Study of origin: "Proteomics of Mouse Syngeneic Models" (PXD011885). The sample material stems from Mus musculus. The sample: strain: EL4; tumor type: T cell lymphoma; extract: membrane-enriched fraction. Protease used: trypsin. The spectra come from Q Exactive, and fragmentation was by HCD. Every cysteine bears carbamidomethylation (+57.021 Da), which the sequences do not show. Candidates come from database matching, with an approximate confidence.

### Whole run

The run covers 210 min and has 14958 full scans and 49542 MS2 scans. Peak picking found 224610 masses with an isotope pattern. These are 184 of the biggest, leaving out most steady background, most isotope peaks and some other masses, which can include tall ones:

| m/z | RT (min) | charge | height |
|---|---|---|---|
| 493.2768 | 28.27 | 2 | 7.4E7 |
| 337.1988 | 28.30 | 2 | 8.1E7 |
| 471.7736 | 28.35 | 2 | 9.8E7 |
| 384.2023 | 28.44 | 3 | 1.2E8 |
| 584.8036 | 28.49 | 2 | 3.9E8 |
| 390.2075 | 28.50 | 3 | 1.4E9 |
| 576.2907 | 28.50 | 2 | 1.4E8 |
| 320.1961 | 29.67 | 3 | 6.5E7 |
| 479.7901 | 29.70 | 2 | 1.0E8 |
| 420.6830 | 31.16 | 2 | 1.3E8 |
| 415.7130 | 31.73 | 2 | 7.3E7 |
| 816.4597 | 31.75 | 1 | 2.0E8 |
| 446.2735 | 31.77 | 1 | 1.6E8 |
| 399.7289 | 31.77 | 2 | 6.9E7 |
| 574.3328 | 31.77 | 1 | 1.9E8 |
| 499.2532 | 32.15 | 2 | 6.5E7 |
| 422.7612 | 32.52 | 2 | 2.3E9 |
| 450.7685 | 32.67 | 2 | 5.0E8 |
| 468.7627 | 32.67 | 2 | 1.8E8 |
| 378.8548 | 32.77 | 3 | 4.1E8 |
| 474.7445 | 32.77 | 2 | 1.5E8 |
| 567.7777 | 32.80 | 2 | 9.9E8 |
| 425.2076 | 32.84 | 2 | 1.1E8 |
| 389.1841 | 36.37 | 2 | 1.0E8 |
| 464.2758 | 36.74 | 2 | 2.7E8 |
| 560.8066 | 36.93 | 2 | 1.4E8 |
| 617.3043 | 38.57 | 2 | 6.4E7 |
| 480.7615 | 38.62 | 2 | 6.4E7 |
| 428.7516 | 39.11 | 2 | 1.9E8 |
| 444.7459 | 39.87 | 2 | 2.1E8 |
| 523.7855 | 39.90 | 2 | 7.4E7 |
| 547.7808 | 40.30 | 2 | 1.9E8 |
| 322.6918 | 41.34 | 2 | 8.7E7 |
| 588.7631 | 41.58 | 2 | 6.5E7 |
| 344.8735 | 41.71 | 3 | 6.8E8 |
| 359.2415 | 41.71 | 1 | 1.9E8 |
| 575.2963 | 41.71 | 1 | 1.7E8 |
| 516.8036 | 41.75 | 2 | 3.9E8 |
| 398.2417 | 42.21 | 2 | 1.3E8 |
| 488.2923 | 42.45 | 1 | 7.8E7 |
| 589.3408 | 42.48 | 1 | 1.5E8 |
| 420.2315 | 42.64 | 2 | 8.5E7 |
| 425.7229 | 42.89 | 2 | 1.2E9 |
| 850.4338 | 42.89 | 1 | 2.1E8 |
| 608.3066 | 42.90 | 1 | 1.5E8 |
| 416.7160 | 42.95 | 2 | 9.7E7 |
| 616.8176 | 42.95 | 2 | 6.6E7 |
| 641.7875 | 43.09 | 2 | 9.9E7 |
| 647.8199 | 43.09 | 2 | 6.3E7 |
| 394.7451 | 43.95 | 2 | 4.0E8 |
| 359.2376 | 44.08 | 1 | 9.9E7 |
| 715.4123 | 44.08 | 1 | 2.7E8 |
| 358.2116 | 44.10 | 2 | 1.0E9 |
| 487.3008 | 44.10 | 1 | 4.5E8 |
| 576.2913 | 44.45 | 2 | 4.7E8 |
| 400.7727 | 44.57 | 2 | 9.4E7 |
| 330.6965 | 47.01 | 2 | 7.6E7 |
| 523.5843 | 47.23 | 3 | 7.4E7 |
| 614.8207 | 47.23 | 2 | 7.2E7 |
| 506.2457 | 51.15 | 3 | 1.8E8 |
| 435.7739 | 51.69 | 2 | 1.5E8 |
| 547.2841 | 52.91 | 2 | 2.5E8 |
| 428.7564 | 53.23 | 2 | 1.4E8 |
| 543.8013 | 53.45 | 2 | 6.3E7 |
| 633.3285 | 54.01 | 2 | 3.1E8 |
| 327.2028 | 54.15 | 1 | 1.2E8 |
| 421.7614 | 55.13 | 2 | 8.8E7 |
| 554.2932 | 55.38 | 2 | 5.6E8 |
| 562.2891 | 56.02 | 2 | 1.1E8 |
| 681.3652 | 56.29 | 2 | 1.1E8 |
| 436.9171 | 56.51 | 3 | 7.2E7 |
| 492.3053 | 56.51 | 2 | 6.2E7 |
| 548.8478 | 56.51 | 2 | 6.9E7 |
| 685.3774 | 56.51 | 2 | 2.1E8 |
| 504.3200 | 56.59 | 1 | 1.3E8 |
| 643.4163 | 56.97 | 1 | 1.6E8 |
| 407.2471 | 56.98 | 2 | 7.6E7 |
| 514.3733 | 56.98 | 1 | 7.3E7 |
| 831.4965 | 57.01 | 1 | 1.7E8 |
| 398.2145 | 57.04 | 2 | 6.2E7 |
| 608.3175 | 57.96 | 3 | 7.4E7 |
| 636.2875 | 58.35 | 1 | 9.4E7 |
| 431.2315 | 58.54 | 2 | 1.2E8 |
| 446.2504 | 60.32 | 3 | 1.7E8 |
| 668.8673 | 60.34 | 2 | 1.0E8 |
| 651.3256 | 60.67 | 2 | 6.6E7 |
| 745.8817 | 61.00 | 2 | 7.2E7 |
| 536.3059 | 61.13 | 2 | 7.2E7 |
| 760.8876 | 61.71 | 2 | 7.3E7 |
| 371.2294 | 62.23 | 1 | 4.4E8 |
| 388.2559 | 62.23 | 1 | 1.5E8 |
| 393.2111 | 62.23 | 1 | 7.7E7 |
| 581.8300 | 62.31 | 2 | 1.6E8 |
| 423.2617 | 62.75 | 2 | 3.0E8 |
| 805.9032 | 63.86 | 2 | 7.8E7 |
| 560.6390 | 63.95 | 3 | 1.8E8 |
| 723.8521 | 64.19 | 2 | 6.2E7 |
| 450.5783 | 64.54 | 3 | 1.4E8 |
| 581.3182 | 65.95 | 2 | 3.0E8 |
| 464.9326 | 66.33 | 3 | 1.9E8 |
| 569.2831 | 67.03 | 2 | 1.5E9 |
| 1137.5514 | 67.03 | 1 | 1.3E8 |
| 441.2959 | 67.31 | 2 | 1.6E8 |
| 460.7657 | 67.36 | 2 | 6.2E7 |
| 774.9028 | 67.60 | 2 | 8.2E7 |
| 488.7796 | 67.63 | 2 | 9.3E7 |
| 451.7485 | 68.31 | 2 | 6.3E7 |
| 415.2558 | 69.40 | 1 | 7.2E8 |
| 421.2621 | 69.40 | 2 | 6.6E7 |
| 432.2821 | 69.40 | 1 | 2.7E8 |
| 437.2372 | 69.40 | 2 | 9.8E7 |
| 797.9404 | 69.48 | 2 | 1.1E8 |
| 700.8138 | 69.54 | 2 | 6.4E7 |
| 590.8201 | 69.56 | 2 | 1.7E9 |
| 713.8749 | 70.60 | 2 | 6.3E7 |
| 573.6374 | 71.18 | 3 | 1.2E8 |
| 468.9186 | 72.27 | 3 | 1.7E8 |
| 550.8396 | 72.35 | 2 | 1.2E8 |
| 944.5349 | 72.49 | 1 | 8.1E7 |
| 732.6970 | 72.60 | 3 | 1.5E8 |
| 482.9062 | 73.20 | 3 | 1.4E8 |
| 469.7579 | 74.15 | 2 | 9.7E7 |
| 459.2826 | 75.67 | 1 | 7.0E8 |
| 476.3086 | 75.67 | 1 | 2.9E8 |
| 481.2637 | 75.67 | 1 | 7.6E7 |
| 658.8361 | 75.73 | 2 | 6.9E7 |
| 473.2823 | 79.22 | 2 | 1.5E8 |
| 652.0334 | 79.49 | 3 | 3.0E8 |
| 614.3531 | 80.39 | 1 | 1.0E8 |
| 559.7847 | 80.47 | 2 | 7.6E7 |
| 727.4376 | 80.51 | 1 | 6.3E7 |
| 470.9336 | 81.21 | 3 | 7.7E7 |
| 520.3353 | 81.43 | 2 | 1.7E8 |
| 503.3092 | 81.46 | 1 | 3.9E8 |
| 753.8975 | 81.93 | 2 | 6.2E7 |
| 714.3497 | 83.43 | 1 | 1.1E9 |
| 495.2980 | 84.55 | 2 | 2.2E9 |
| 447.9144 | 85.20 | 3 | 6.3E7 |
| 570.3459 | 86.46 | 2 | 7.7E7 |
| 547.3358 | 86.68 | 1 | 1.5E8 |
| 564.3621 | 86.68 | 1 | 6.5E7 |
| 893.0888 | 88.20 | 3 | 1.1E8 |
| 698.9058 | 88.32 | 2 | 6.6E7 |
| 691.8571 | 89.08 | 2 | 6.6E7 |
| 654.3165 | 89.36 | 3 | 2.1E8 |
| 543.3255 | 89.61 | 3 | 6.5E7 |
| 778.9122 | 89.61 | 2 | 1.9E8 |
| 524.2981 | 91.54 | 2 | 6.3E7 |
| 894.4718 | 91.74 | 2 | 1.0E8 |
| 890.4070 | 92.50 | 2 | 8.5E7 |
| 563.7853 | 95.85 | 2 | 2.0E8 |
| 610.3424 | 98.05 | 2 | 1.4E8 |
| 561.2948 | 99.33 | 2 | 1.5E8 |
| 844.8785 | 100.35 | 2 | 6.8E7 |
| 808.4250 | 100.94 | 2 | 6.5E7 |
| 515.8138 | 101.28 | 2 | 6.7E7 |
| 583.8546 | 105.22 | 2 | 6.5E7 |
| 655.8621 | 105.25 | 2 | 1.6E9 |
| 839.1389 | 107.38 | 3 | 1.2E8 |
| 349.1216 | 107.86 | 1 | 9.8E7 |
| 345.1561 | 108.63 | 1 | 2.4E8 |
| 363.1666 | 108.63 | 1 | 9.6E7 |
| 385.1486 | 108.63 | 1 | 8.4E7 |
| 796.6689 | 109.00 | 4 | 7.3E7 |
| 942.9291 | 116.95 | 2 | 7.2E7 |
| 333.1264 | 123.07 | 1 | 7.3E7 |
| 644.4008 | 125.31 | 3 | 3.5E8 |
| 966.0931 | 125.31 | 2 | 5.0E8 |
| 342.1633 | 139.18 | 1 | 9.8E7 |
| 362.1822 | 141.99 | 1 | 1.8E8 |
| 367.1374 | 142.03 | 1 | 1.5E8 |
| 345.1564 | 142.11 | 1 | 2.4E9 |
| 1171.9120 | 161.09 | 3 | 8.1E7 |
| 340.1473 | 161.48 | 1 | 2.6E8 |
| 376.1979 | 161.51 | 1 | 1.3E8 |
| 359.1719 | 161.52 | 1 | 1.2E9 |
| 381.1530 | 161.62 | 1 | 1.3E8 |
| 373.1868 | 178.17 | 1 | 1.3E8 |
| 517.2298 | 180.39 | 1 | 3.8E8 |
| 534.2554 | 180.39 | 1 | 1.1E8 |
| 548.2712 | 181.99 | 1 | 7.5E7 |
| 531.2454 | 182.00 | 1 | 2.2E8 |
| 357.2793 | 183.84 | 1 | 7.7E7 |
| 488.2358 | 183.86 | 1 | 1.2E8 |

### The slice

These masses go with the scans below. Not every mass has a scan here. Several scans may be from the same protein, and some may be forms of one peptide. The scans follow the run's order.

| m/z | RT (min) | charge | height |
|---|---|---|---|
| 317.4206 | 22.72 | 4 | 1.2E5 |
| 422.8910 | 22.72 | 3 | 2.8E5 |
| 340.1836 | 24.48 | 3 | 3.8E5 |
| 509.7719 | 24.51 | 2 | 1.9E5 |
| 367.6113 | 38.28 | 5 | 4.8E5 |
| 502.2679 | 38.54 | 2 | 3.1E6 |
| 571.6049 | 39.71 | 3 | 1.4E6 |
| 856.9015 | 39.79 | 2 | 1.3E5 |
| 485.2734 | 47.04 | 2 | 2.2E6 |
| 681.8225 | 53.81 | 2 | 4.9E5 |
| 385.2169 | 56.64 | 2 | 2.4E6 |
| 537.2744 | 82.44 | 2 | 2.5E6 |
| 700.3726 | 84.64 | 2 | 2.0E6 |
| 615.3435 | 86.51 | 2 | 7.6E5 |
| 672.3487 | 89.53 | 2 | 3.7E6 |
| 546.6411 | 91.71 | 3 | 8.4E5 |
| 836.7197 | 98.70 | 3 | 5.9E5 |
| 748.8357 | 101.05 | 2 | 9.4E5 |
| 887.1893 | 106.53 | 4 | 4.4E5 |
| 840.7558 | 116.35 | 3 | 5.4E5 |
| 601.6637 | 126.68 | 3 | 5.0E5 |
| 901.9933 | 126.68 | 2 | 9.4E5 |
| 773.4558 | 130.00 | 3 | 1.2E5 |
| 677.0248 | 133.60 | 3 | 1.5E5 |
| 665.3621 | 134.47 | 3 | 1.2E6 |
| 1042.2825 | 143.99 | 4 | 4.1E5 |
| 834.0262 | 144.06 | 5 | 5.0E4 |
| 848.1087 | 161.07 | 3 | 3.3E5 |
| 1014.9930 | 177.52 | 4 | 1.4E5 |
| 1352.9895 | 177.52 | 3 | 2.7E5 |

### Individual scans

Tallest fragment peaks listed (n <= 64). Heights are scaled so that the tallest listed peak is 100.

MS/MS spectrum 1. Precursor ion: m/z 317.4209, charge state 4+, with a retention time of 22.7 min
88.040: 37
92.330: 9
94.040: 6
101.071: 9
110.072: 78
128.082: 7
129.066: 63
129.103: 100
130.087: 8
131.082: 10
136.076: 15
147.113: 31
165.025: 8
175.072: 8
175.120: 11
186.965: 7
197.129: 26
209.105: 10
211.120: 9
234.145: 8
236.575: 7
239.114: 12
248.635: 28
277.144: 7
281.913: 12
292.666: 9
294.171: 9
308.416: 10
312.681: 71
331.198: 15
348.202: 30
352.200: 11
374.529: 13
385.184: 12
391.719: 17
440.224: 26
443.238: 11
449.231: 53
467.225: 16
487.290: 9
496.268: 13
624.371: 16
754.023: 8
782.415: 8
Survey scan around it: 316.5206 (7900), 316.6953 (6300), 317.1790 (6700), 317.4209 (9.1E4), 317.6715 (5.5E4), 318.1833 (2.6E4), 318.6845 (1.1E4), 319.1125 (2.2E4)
Ions assigned: 88.040 is imm(D) | 101.071 is a1 | 110.072 is imm(H) | 129.103 is y1-H2O | 130.087 is y1-NH3 | 147.113 is y1 | 209.105 is int AH | 234.145 is y2 | 239.114 is b2-H2O | 312.681 is y5^2+ | 331.198 is y3 | 348.202 is y6^2+ | 352.200 is b3-H2O | 391.719 is y7^2+ | 440.224 is y8-H2O^2+ | 449.231 is y8^2+ | 467.225 is b4-H2O
Rank 1: QQLDSAHRPSK
Probability correct: 99%

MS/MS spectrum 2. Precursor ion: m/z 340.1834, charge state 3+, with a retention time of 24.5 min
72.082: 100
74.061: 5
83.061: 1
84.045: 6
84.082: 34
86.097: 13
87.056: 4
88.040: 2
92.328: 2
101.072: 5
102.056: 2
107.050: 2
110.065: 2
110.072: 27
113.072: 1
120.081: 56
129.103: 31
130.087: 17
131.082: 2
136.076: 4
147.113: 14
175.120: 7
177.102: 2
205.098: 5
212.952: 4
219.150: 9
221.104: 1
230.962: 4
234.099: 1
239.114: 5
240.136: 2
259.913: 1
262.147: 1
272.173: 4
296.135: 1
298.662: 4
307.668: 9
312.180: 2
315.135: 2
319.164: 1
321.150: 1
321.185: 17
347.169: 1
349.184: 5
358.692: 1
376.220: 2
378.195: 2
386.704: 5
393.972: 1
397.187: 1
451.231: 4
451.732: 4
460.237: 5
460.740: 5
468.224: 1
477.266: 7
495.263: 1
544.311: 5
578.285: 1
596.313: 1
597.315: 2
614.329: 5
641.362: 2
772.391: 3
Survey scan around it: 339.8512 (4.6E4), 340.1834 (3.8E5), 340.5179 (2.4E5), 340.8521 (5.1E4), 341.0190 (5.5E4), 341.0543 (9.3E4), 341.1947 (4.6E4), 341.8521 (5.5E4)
Ions assigned: 72.082 is imm(V) | 74.061 is y1^2+ | 84.045 is imm(Q-NH3) | 84.082 is imm(K-NH3) | 101.072 is imm(Q) | 110.072 is imm(H) | 120.081 is imm(F) | 129.103 is y1-H2O | 130.087 is y1-NH3 | 147.113 is y1 | 177.102 is int FG-CO | 205.098 is int FG | 219.150 is a2 | 221.104 is int TH-H2O | 239.114 is int TH | 296.135 is int GTH | 298.662 is y5-H2O^2+ | 307.668 is y5^2+ | 349.184 is y6-H2O^2+ | 376.220 is y3 | 378.195 is y7-NH3^2+ | 386.704 is y7^2+ | 397.187 is int GTHT | 451.231 is y8-H2O^2+ | 451.732 is y8-H2O^2+ iso1 | 460.237 is y8^2+ | 460.740 is y8^2+ iso1 | 468.224 is int HTTQ | 477.266 is y4 | 596.313 is y5-H2O | 614.329 is y5 | 772.391 is y7
Rank 1: VFGTHTTQK
Probability correct: 99%

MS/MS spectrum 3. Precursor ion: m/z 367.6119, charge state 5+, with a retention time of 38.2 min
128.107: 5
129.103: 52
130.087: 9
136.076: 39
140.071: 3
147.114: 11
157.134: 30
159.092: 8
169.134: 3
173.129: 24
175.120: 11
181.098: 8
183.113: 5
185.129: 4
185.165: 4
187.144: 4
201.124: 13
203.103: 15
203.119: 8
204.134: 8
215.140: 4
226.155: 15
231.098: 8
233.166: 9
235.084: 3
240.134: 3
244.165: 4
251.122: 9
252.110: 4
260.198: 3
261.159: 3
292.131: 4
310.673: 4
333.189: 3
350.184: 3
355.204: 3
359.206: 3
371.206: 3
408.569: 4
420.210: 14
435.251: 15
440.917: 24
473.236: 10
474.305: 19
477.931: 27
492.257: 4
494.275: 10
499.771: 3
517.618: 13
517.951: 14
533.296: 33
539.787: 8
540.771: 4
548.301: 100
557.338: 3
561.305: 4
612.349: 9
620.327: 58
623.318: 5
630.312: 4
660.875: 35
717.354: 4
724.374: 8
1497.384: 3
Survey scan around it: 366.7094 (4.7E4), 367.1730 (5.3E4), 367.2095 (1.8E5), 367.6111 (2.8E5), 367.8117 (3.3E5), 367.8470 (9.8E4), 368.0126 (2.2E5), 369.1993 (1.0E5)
Ions assigned: 157.134 is a2 | 175.120 is y1 | 185.129 is b2 | 359.206 is y3 | 371.206 is y6^2+ | 408.569 is y10^3+ | 435.251 is y7^2+ | 440.917 is y11^3+ | 499.771 is y8^2+ | 517.618 is y13^3+ | 517.951 is y13^3+ iso1 | 539.787 is y9-NH3^2+ | 548.301 is y9^2+ | 612.349 is y10^2+ | 660.875 is y11^2+ | 724.374 is y6-NH3
Rank 1: AIVTEPKPEKPERPSR
Probability correct: 99%

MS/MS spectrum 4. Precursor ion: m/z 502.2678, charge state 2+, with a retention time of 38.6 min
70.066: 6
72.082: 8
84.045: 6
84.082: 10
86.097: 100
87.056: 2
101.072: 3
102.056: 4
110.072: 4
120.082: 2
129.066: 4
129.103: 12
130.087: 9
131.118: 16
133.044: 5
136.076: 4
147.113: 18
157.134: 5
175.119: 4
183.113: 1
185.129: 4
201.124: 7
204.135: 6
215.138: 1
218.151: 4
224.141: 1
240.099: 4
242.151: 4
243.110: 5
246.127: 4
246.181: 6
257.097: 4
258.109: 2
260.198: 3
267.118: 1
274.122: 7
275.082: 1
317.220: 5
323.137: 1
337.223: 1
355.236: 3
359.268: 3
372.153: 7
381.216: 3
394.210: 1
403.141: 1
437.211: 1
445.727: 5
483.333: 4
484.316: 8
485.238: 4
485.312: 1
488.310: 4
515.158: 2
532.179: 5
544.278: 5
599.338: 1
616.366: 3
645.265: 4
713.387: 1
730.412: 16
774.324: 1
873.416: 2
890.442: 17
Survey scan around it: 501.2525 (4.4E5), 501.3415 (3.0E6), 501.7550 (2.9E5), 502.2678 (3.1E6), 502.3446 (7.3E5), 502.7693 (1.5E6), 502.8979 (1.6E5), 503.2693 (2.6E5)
Ions assigned: 72.082 is imm(V) | 84.045 is imm(E-H2O) | 84.082 is imm(K-NH3) | 86.097 is imm(L/I) | 87.056 is imm(N) | 101.072 is imm(Q) | 102.056 is imm(E) | 129.103 is y1-H2O | 130.087 is y1-NH3 | 133.044 is imm(C(cam)) | 147.113 is y1 | 240.099 is int QE-H2O | 243.110 is int NQ | 246.127 is a2 | 246.181 is y2 | 258.109 is int QE | 274.122 is b2 | 275.082 is int CN | 359.268 is y3 | 372.153 is int NQE | 403.141 is int CNQ | 437.211 is y7-NH3^2+ | 445.727 is y7^2+ | 485.238 is int NQEI | 488.310 is y4 | 532.179 is int CNQE | 599.338 is y5-NH3 | 616.366 is y5 | 645.265 is b5 | 713.387 is y6-NH3 | 730.412 is y6 | 873.416 is y7-NH3 | 890.442 is y7
Rank 1: ICNQEIVK
Probability correct: 99%

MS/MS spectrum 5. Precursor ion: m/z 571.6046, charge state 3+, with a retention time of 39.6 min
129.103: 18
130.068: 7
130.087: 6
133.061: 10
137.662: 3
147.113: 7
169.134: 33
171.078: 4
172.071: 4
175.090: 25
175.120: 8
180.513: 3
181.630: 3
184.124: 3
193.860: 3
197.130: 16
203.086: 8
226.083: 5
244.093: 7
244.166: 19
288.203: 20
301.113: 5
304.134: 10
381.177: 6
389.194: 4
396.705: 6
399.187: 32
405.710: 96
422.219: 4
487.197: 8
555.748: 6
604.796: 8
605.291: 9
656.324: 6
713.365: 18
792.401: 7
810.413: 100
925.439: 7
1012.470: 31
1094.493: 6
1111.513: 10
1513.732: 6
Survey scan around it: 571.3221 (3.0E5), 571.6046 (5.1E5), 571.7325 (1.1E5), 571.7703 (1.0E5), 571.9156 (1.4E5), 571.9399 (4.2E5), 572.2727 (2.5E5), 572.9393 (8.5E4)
Ions assigned: 129.103 is y1-H2O | 130.087 is y1-NH3 | 147.113 is y1 | 169.134 is int PV-CO | 175.090 is a2 | 197.130 is int PV | 203.086 is b2 | 304.134 is b3 | 389.194 is int PGPH | 396.705 is y8-H2O^2+ | 399.187 is int PVSD | 405.710 is y8^2+ | 487.197 is b5-H2O | 604.796 is y12^2+ | 713.365 is y7 | 792.401 is y8-H2O | 810.413 is y8 | 925.439 is y9 | 1012.470 is y10
Rank 1: MATSNPVSDPGPHTSSK
Probability correct: 99%

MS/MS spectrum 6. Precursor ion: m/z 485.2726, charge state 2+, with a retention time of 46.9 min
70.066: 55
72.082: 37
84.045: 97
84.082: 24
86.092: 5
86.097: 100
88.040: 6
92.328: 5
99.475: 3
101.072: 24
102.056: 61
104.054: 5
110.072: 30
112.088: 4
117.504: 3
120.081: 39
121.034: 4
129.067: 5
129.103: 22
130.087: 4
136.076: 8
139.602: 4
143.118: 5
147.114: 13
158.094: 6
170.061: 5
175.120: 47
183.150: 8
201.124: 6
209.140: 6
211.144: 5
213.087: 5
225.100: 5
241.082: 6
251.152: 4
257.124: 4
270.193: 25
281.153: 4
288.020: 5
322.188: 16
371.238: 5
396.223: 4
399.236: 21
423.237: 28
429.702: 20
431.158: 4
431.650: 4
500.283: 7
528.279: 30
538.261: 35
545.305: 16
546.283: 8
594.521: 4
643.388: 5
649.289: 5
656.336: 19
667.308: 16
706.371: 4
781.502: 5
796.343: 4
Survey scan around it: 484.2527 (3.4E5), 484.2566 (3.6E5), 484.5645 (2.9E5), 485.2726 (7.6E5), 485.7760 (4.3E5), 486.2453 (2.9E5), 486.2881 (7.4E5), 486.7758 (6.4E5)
Ions assigned: no assignments
Rank 1: no confident match
A peptide near this m/z would explain some peaks: RLEEQEEDTFR, 3+, precursor 484.56. Ions: 175.120 is y1 | 270.193 is b2 | 322.188 is y2 | 399.236 is b3 | 423.237 is y3 | 528.279 is b4 | 538.261 is y4 | 656.336 is b5 | 667.308 is y5 | 796.343 is y6

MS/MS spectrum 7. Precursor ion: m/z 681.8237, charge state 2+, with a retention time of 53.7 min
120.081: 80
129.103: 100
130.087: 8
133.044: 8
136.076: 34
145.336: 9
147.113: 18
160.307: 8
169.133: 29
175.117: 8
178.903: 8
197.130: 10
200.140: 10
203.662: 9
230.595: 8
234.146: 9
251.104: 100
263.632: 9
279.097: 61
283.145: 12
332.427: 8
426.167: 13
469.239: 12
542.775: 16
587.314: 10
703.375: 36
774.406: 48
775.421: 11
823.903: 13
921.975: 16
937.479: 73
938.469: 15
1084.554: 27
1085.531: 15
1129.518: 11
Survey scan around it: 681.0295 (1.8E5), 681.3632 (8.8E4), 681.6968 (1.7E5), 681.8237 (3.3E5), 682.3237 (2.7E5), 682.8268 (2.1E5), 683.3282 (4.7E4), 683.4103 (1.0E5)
Ions assigned: 120.081 is imm(F) | 129.103 is y1-H2O | 130.087 is y1-NH3 | 136.076 is imm(Y) | 147.113 is y1 | 234.146 is y2 | 251.104 is a2 | 279.097 is b2 | 426.167 is b3 | 469.239 is y8^2+ | 542.775 is y9^2+ | 703.375 is y6 | 774.406 is y7 | 937.479 is y8 | 1084.554 is y9
Rank 1: DYFYASRPESK
Probability correct: 99%

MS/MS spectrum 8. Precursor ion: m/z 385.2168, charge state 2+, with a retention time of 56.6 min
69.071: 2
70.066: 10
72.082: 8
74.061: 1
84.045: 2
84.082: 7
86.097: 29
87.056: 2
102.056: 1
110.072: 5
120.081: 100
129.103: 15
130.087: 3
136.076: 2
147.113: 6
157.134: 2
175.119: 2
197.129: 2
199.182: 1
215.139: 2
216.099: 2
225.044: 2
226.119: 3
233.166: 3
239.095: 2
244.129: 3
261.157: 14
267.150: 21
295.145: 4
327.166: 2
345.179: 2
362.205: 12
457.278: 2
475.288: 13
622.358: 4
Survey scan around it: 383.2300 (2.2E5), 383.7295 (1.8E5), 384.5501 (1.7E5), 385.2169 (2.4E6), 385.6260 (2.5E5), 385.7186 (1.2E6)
Ions assigned: 74.061 is imm(T) | 84.082 is imm(K-NH3) | 86.097 is imm(L/I) | 120.081 is imm(F) | 129.103 is y1-H2O | 130.087 is y1-NH3 | 147.113 is y1 | 197.129 is int IT-H2O | 215.139 is int IT | 216.099 is int TGG | 244.129 is y3-NH3 | 261.157 is y3 | 267.150 is a2 | 295.145 is b2 | 345.179 is y4-NH3 | 362.205 is y4 | 457.278 is y5-H2O | 475.288 is y5 | 622.358 is y6
Rank 1: FFITGGK
Probability correct: 99%

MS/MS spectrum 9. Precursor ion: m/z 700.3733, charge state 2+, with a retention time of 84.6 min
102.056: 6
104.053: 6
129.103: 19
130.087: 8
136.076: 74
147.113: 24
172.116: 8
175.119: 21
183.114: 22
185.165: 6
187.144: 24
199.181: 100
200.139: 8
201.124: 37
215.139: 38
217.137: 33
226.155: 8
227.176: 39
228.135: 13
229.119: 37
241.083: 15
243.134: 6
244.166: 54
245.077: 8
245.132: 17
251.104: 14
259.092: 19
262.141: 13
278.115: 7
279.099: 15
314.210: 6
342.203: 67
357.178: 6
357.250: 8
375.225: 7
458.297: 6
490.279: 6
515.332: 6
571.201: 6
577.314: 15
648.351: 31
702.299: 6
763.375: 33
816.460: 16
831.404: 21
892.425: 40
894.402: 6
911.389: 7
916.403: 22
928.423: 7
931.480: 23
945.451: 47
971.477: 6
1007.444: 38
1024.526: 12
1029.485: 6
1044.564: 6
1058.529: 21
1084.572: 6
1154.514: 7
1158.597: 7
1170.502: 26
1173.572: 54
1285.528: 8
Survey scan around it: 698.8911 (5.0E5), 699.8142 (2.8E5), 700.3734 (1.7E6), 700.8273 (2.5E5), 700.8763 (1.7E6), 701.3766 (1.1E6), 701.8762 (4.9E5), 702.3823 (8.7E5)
Ions assigned: 102.056 is imm(E) | 129.103 is y1-H2O | 130.087 is y1-NH3 | 147.113 is y1 | 199.181 is a2 | 226.155 is y2-H2O | 227.176 is b2 | 244.166 is y2 | 314.210 is a3 | 342.203 is b3 | 357.250 is y3 | 458.297 is y4 | 831.404 is y7 | 928.423 is y8-NH3 | 945.451 is y8 | 1058.529 is y9 | 1173.572 is y10
Rank 1: LLDINDEETLPK
Probability correct: 99%

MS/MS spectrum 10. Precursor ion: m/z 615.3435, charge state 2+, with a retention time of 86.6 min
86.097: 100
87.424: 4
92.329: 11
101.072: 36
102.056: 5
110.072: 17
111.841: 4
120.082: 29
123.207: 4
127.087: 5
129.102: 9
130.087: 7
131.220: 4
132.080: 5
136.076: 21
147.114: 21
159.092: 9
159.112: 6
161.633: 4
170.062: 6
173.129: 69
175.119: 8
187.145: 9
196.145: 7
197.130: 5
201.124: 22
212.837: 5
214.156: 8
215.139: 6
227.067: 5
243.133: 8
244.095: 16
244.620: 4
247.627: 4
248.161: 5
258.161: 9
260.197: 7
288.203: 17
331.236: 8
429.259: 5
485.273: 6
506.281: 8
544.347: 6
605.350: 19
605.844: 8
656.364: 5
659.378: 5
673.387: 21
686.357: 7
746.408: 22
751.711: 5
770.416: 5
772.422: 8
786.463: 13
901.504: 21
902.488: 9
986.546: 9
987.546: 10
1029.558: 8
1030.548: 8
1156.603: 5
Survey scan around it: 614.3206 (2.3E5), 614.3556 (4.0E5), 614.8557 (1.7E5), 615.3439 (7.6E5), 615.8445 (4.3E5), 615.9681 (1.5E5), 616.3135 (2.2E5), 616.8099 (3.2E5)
Ions assigned: 86.097 is imm(L/I) | 101.072 is imm(Q) | 102.056 is imm(E) | 129.102 is y1-H2O | 130.087 is y1-NH3 | 147.114 is y1 | 173.129 is a2 | 201.124 is b2 | 215.139 is int IE-CO | 243.133 is int IE | 244.095 is int QD | 260.197 is y2 | 331.236 is y3 | 506.281 is y9-H2O^2+ | 544.347 is y5 | 656.364 is y6-NH3 | 673.387 is y6 | 786.463 is y7 | 901.504 is y8 | 1029.558 is y9
Rank 1: SIQDIENVALK
Probability correct: 99%

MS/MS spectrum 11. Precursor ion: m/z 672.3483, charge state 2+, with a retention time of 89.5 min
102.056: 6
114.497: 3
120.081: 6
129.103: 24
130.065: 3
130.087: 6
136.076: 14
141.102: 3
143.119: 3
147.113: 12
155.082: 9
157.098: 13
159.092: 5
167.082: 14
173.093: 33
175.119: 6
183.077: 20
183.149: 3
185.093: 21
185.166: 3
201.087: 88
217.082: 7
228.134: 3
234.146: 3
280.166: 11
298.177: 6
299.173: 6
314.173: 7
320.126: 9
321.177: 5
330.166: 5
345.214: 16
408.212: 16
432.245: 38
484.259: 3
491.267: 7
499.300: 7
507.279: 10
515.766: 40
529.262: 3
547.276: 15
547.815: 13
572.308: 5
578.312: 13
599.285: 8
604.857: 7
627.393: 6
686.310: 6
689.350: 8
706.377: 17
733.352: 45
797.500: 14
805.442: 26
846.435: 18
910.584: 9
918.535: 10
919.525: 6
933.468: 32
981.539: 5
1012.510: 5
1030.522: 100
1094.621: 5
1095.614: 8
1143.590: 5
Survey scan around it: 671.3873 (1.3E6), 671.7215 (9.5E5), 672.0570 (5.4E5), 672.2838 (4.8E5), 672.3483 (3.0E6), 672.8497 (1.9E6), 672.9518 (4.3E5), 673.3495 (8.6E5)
Ions assigned: 102.056 is a1 | 129.103 is y1-H2O | 130.087 is y1-NH3 | 147.113 is y1 | 157.098 is int PS-CO | 159.092 is imm(W) | 167.082 is int PS-H2O | 173.093 is a2 | 183.077 is b2-H2O | 185.093 is int PS | 201.087 is b2 | 280.166 is int LPS-H2O | 298.177 is int LPS | 314.173 is b3 | 345.214 is y3 | 432.245 is y4 | 484.259 is int PSIW | 515.766 is y9^2+ | 529.262 is y5-H2O | 547.276 is y5 | 572.308 is y10^2+ | 599.285 is int PSIWD | 733.352 is y6 | 846.435 is y7 | 933.468 is y8 | 1012.510 is y9-H2O | 1030.522 is y9
Rank 1: EALPSIWDSPTK
Probability correct: 99%
Likely interfering peptide: KKPAGPSVSELIVQAVSSSK, 3+, precursor 671.39. Ions: 234.146 is y2 | 321.177 is y3 | 408.212 is y4 | 507.279 is y5 | 578.312 is y6 | 706.377 is y7 | 805.442 is y8 | 981.539 is b10 | 1094.621 is b11

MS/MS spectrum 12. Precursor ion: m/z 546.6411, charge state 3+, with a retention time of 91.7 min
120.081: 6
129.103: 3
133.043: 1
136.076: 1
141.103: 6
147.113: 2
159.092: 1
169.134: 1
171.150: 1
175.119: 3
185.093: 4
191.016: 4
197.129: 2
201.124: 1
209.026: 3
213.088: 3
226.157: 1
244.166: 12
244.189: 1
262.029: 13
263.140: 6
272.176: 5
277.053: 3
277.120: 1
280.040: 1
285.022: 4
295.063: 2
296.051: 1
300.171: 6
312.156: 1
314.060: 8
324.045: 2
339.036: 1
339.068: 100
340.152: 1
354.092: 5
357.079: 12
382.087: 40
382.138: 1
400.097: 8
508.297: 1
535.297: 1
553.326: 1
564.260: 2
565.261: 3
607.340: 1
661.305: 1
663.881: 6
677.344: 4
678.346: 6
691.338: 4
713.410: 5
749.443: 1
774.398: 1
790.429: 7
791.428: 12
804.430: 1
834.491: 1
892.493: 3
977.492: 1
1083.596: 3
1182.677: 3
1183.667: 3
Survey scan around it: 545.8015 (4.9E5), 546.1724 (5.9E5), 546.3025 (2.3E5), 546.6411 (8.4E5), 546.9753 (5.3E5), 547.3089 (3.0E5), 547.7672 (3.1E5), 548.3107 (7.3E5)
Ions assigned: 120.081 is imm(F) | 129.103 is y1-H2O | 147.113 is y1 | 185.093 is a2 | 213.088 is b2 | 226.157 is y2-H2O | 244.166 is y2 | 312.156 is b3 | 508.297 is y14^3+ | 607.340 is y11^2+ | 663.881 is y12^2+ | 691.338 is y6 | 713.410 is y13^2+ | 804.430 is y7 | 834.491 is b8
Rank 1: DPVLRPGVLGNFEPK
Probability correct: 90%

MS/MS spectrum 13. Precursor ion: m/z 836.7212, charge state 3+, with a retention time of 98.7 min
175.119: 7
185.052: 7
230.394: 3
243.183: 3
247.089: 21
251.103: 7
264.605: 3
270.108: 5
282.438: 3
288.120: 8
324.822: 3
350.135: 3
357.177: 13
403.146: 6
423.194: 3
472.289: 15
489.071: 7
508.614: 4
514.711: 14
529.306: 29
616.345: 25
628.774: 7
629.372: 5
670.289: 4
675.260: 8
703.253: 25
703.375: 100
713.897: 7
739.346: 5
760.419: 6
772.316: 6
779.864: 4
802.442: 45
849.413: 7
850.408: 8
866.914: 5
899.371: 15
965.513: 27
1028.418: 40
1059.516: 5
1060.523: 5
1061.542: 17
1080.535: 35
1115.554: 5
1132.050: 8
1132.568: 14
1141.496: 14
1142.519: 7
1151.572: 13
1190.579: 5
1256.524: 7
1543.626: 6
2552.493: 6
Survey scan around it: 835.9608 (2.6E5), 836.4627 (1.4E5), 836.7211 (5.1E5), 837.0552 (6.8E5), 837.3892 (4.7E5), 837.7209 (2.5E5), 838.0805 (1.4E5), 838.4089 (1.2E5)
Ions assigned: 175.119 is y1 | 270.108 is int DTA-H2O | 288.120 is int DTA | 350.135 is int ADY | 403.146 is int DTAD | 472.289 is y4 | 514.711 is b8^2+ | 529.306 is y5 | 616.345 is y6 | 628.774 is b10^2+ | 670.289 is b11-H2O^2+ | 675.260 is a5 | 703.253 is b5 | 703.375 is y7 | 772.316 is b13^2+ | 802.442 is y8 | 899.371 is b7 | 965.513 is y9 | 1028.418 is b8 | 1080.535 is y10 | 1141.496 is b9 | 1151.572 is y11 | 1256.524 is b10 | 1543.626 is b13
Rank 1: CEEHFPVEIDTADYVSSGPSIR
Probability correct: 99%

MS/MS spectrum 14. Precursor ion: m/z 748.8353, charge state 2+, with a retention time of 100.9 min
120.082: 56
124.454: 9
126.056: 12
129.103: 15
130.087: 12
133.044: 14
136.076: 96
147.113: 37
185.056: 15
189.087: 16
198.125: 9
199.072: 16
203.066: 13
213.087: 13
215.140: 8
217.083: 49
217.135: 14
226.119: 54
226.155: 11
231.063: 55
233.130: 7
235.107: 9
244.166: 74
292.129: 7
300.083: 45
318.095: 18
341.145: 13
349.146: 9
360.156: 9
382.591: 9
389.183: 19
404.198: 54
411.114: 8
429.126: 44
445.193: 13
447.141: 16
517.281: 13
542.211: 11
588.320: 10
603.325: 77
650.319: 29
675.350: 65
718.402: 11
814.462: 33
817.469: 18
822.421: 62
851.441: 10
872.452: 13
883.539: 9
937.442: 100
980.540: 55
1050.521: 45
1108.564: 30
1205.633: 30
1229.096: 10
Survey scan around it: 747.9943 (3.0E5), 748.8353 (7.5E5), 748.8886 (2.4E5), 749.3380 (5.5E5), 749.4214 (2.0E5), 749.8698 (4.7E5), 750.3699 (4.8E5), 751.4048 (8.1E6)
Ions assigned: 120.082 is imm(F) | 129.103 is y1-H2O | 130.087 is y1-NH3 | 133.044 is imm(C(cam)) | 147.113 is y1 | 189.087 is int SE-CO | 199.072 is int SE-H2O | 203.066 is a2 | 217.083 is int SE | 226.155 is y2-H2O | 231.063 is b2 | 235.107 is int FS | 244.166 is y2 | 300.083 is b3-H2O | 318.095 is b3 | 404.198 is y3 | 429.126 is b4-H2O | 445.193 is int DSEL | 447.141 is b4 | 517.281 is y4 | 542.211 is b5-H2O | 588.320 is y5 | 675.350 is y6 | 822.421 is y7 | 937.442 is y8
Rank 1: DDSELDFSALCPK
Probability correct: 99%
Likely interfering peptide: AGYPQYVSEILEK, 2+, precursor 748.89. Ions: 292.129 is b3 | 389.183 is b4 | 718.402 is y6 | 817.469 is y7 | 980.540 is y8

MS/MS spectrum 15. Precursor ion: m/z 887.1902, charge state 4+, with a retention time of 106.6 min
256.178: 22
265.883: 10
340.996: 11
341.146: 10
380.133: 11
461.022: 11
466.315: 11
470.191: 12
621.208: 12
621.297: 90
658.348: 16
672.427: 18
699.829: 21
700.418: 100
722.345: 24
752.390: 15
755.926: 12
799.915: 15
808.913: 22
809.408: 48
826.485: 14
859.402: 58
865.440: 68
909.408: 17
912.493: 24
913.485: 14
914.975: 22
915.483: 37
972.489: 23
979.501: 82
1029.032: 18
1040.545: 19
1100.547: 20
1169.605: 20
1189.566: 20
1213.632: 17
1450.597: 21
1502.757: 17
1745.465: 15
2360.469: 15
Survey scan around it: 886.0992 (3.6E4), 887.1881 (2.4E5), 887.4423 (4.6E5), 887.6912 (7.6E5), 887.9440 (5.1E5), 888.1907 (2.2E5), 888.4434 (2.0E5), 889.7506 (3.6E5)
Ions assigned: 256.178 is b2 | 341.146 is int PDQ | 466.315 is b4 | 621.297 is y5 | 700.418 is b6 | 722.345 is y6 | 799.915 is y14-H2O^2+ | 808.913 is y14^2+ | 859.402 is y7 | 865.440 is y15^2+ | 912.493 is b8 | 914.975 is y16^2+ | 915.483 is y16^2+ iso1 | 972.489 is y8 | 979.501 is y17^2+ | 1029.032 is y18^2+ | 1040.545 is b9 | 1100.547 is y9 | 1169.605 is b10 | 1213.632 is y10 | 1502.757 is y13
Rank 1: VRPLSFPDQECCVEVINSTTLQLHTPEGYR
Probability correct: 99%

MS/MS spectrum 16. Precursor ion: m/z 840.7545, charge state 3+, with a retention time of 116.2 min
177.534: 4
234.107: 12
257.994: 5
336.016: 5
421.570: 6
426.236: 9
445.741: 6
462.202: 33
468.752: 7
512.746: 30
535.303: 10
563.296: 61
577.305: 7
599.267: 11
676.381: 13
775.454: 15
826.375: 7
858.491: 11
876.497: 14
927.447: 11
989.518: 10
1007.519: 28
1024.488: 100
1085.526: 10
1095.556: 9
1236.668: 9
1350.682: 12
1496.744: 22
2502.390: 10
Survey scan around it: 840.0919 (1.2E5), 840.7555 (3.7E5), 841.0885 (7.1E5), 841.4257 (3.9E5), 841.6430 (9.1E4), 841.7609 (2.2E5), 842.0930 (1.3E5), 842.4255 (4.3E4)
Ions assigned: 234.107 is y2 | 426.236 is int PTNL | 462.202 is y4 | 512.746 is y9^2+ | 563.296 is int PTNLH | 577.305 is b6 | 599.267 is y5 | 676.381 is b7 | 775.454 is b8 | 826.375 is y7 | 858.491 is b9-H2O | 876.497 is b9 | 927.447 is y8 | 989.518 is b10-H2O | 1007.519 is b10 | 1024.488 is y9 | 1496.744 is b14
Rank 1: AALPSHVVTMLDNFPTNLHPMSQ
Probability correct: 99%

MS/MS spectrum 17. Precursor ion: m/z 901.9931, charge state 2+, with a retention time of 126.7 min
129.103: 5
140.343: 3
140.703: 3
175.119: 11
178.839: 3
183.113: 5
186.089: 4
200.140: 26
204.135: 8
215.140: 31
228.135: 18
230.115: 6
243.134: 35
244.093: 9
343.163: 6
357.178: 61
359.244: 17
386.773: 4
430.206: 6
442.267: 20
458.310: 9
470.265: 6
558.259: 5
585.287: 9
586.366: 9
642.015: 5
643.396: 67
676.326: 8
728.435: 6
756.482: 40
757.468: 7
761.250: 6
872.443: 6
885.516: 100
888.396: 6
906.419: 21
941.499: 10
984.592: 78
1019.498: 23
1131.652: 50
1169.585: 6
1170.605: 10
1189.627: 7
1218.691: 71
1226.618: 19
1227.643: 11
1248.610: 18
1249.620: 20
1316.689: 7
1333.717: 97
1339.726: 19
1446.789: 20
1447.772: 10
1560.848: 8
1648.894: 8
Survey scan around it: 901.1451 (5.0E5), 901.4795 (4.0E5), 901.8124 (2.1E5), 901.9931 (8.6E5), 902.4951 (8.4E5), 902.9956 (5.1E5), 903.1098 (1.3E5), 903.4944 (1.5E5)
Ions assigned: 175.119 is y1 | 186.089 is int GQ | 200.140 is int NI-CO | 215.140 is a2 | 228.135 is int NI | 243.134 is b2 | 244.093 is int EN | 343.163 is int NID | 357.178 is b3 | 359.244 is y3 | 442.267 is a4 | 458.310 is y4 | 470.265 is b4 | 585.287 is b5 | 586.366 is y5 | 643.396 is y6 | 756.482 is y7 | 885.516 is y8 | 984.592 is y9 | 1131.652 is y10 | 1218.691 is y11 | 1316.689 is y12-NH3 | 1333.717 is y12 | 1446.789 is y13 | 1560.848 is y14
Rank 1: LENIDSFVELGQVALR
Probability correct: 99%
Likely interfering peptide: RVQQMIGQIDGLITQLETTQQDGK, 3+, precursor 900.81. Ions: 204.135 is y2 | 676.326 is y6 | 906.419 is y8 | 941.499 is b8 | 1019.498 is y9 | 1248.610 is y11 | 1339.726 is b12

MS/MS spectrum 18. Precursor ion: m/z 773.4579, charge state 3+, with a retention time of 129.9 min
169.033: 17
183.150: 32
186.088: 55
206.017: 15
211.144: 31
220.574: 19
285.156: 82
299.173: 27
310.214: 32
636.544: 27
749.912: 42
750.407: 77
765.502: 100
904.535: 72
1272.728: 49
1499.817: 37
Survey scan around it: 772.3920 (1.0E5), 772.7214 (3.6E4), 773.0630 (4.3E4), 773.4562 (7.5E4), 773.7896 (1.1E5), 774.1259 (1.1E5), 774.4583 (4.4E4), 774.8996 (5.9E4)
Ions assigned: 183.150 is int LP-CO | 186.088 is b2 | 211.144 is int LP | 285.156 is b3 | 310.214 is int PLV | 749.912 is y13^2+ | 750.407 is y13^2+ iso1 | 765.502 is y7 | 1272.728 is y11
Rank 1: GQVLLPLVPEPCHLPLGPLLR
Probability correct: 90%

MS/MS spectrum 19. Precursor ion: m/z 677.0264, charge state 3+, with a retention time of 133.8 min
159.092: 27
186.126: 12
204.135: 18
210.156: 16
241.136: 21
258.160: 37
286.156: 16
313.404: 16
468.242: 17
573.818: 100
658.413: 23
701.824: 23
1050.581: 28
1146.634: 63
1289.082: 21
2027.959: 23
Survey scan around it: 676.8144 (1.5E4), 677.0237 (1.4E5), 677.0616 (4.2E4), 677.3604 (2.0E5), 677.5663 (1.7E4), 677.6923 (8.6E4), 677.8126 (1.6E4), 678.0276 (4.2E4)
Ions assigned: 159.092 is imm(W) | 186.126 is y2-H2O | 204.135 is y2 | 258.160 is a2 | 286.156 is b2 | 573.818 is y10^2+ | 658.413 is y6 | 1146.634 is y10
Rank 1: WVLTDGPNPPYMVLLEGK
Probability correct: 60%
Lower-ranked matches: something else, 40%

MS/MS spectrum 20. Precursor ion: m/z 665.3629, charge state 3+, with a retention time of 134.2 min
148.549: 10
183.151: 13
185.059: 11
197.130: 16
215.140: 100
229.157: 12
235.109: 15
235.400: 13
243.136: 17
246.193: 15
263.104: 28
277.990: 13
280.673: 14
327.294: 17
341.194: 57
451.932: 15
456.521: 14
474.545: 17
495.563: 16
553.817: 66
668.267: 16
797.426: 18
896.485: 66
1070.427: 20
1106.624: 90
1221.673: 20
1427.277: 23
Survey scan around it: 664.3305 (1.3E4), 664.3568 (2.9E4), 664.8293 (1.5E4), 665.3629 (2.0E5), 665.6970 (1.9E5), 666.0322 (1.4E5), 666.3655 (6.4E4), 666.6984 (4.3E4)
Ions assigned: 215.140 is a2 | 235.109 is int FD-CO | 243.136 is b2 | 263.104 is int FD | 341.194 is y3 | 553.817 is y10^2+ | 797.426 is y7 | 896.485 is y8 | 1106.624 is y10
Rank 1: ELFDVVANPLVDDLIHGK
Probability correct: 90%

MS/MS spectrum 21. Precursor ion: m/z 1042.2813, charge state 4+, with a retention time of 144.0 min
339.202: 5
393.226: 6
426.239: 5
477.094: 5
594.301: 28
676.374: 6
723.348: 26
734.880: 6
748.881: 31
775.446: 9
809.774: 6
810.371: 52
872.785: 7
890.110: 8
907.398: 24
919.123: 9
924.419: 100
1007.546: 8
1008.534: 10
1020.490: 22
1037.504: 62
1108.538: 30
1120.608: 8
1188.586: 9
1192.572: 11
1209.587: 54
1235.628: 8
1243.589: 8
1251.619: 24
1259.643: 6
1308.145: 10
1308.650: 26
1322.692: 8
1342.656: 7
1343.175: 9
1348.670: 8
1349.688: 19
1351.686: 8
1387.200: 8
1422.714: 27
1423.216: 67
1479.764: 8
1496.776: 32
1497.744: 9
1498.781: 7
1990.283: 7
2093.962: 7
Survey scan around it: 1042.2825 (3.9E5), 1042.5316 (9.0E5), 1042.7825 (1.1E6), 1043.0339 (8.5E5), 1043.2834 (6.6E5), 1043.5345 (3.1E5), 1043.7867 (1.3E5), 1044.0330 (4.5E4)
Relative to scan 16, the neutral mass is about 1645.85 Da heavier. The peaks in common include scan 16's b7, b8 and b14.
Ions assigned: 393.226 is y3 | 594.301 is y5 | 676.374 is b7 | 723.348 is y6 | 748.881 is b14^2+ | 775.446 is b8 | 810.371 is y7 | 907.398 is y8-NH3 | 924.419 is y8 | 1007.546 is b10 | 1020.490 is y9-NH3 | 1037.504 is y9 | 1108.538 is y10 | 1120.608 is b11 | 1192.572 is y11-NH3 | 1209.587 is y11 | 1235.628 is b12 | 1251.619 is b23^2+ | 1308.145 is b24^2+ | 1308.650 is b24^2+ iso1 | 1322.692 is y12 | 1342.656 is b25-H2O^2+ | 1343.175 is b25-NH3^2+ | 1349.688 is b13 | 1351.686 is b25^2+ | 1387.200 is b26^2+ | 1422.714 is b27^2+ | 1423.216 is b27^2+ iso1 | 1496.776 is b14
Rank 1: AALPSHVVTMLDNFPTNLHPMSQLSAAITALNSESNFAR
Probability correct: 99%

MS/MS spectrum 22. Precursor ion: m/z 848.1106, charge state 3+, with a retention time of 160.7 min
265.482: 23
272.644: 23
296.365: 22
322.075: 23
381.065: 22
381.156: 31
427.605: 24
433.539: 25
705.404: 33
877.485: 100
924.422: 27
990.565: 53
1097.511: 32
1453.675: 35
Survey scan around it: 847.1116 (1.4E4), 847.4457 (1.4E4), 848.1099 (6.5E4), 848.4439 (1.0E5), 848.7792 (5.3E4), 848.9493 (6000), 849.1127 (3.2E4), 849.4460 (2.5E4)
Ions assigned: 705.404 is y7 | 877.485 is y9 | 990.565 is y10 | 1097.511 is b10 | 1453.675 is b14
Rank 1: SDQALHLMSNLAGDVITAAMTAAIK
Probability correct: 60%
Lower-ranked matches: something else, 40%

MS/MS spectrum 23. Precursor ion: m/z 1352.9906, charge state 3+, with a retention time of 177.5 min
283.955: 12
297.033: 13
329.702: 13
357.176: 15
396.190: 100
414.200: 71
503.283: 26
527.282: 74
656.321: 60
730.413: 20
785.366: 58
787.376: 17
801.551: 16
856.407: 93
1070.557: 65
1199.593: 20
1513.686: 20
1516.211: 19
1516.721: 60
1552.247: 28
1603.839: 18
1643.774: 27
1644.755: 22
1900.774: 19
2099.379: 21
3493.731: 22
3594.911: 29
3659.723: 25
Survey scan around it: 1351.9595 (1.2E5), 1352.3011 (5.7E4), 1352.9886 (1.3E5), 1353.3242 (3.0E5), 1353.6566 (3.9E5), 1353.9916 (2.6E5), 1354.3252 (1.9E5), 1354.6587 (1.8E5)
Ions assigned: 357.176 is b4 | 396.190 is b5-H2O | 414.200 is b5 | 503.283 is y5 | 527.282 is b6 | 656.321 is b7 | 730.413 is y7 | 785.366 is b8 | 856.407 is b9 | 1070.557 is y11 | 1199.593 is y12 | 1516.211 is y29^2+ | 1516.721 is y29^2+ iso1 | 1643.774 is y16
Rank 1: [Acetyl]-AAATGLEEAVAPMGALCGLVQDFVMGQQEGPADQVAADVK
Probability correct: 90%

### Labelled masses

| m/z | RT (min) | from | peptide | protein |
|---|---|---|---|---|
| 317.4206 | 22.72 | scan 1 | QQLDSAHRPSK | Retreg1 |
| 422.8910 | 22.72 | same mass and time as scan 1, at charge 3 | QQLDSAHRPSK | Retreg1 |
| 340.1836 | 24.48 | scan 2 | VFGTHTTQK | Kif23 |
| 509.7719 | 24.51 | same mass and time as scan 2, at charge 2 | VFGTHTTQK | Kif23 |
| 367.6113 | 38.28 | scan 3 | AIVTEPKPEKPERPSR | Kif23 |
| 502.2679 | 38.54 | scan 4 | ICNQEIVK | Bnip1 |
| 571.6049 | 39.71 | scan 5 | MATSNPVSDPGPHTSSK | Fxyd5 |
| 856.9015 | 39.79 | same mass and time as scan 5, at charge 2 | MATSNPVSDPGPHTSSK | Fxyd5 |
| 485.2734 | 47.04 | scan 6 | no label | - |
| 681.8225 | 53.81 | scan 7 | DYFYASRPESK | Galnt7 |
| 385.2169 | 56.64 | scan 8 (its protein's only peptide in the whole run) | FFITGGK | Focad (rests on one peptide) |
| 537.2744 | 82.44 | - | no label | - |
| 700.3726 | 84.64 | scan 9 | LLDINDEETLPK | Kif23 |
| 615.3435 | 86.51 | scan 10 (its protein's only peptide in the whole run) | SIQDIENVALK | Calcrl (rests on one peptide) |
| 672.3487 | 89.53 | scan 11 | EALPSIWDSPTK | Alg5 |
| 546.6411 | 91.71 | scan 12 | DPVLRPGVLGNFEPK | Galnt7 |
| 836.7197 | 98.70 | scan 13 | CEEHFPVEIDTADYVSSGPSIR | Mrps35 |
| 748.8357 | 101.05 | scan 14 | DDSELDFSALCPK | Retreg1 |
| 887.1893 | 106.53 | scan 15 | VRPLSFPDQECCVEVINSTTLQLHTPEGYR | Kif23 |
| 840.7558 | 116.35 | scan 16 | AALPSHVVTMLDNFPTNLHPMSQ | Cs |
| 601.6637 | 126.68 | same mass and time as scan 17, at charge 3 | LENIDSFVELGQVALR | Ncstn |
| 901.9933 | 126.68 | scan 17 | LENIDSFVELGQVALR | Ncstn |
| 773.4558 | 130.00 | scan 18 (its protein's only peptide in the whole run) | GQVLLPLVPEPCHLPLGPLLR | Atp13a2 (rests on one peptide) |
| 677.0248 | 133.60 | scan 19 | WVLTDGPNPPYMVLLEGK (uncertain) | Ncstn, if the peptide is right |
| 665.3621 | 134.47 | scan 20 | ELFDVVANPLVDDLIHGK | Kif23 |
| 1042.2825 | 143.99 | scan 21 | AALPSHVVTMLDNFPTNLHPMSQLSAAITALNSESNFAR | Cs |
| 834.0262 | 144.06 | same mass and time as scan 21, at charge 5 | AALPSHVVTMLDNFPTNLHPMSQLSAAITALNSESNFAR | Cs |
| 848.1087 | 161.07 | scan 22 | SDQALHLMSNLAGDVITAAMTAAIK (uncertain) | Retreg1, if the peptide is right |
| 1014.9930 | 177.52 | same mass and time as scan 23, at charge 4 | [Acetyl]-AAATGLEEAVAPMGALCGLVQDFVMGQQEGPADQVAADVK | Mms19 |
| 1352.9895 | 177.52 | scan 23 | [Acetyl]-AAATGLEEAVAPMGALCGLVQDFVMGQQEGPADQVAADVK | Mms19 |

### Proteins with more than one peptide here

- Scans 1 and 14: 2 peptides of Reticulophagy regulator 1 (Retreg1, Q8VE91). These scans cover residues 262-274 and 361-371 of its 480 residues. Scan 22 may belong here too.
- Scans 2, 3, 9, 15 and 20: 5 peptides of Kinesin-like protein KIF23 (Kif23, E9Q5G3). These scans cover residues 32-61, 78-104, 486-497 and 657-672 of its 953 residues.
- Scans 7 and 12: 2 peptides of N-acetylgalactosaminyltransferase 7 (Galnt7, Q80VA0). These scans cover residues 124-138 and 478-488 of its 657 residues.
- Scans 16 and 21: 2 peptides of Citrate synthase, mitochondrial (Cs, Q9CZU6). These scans cover residues 145-183 of its 464 residues.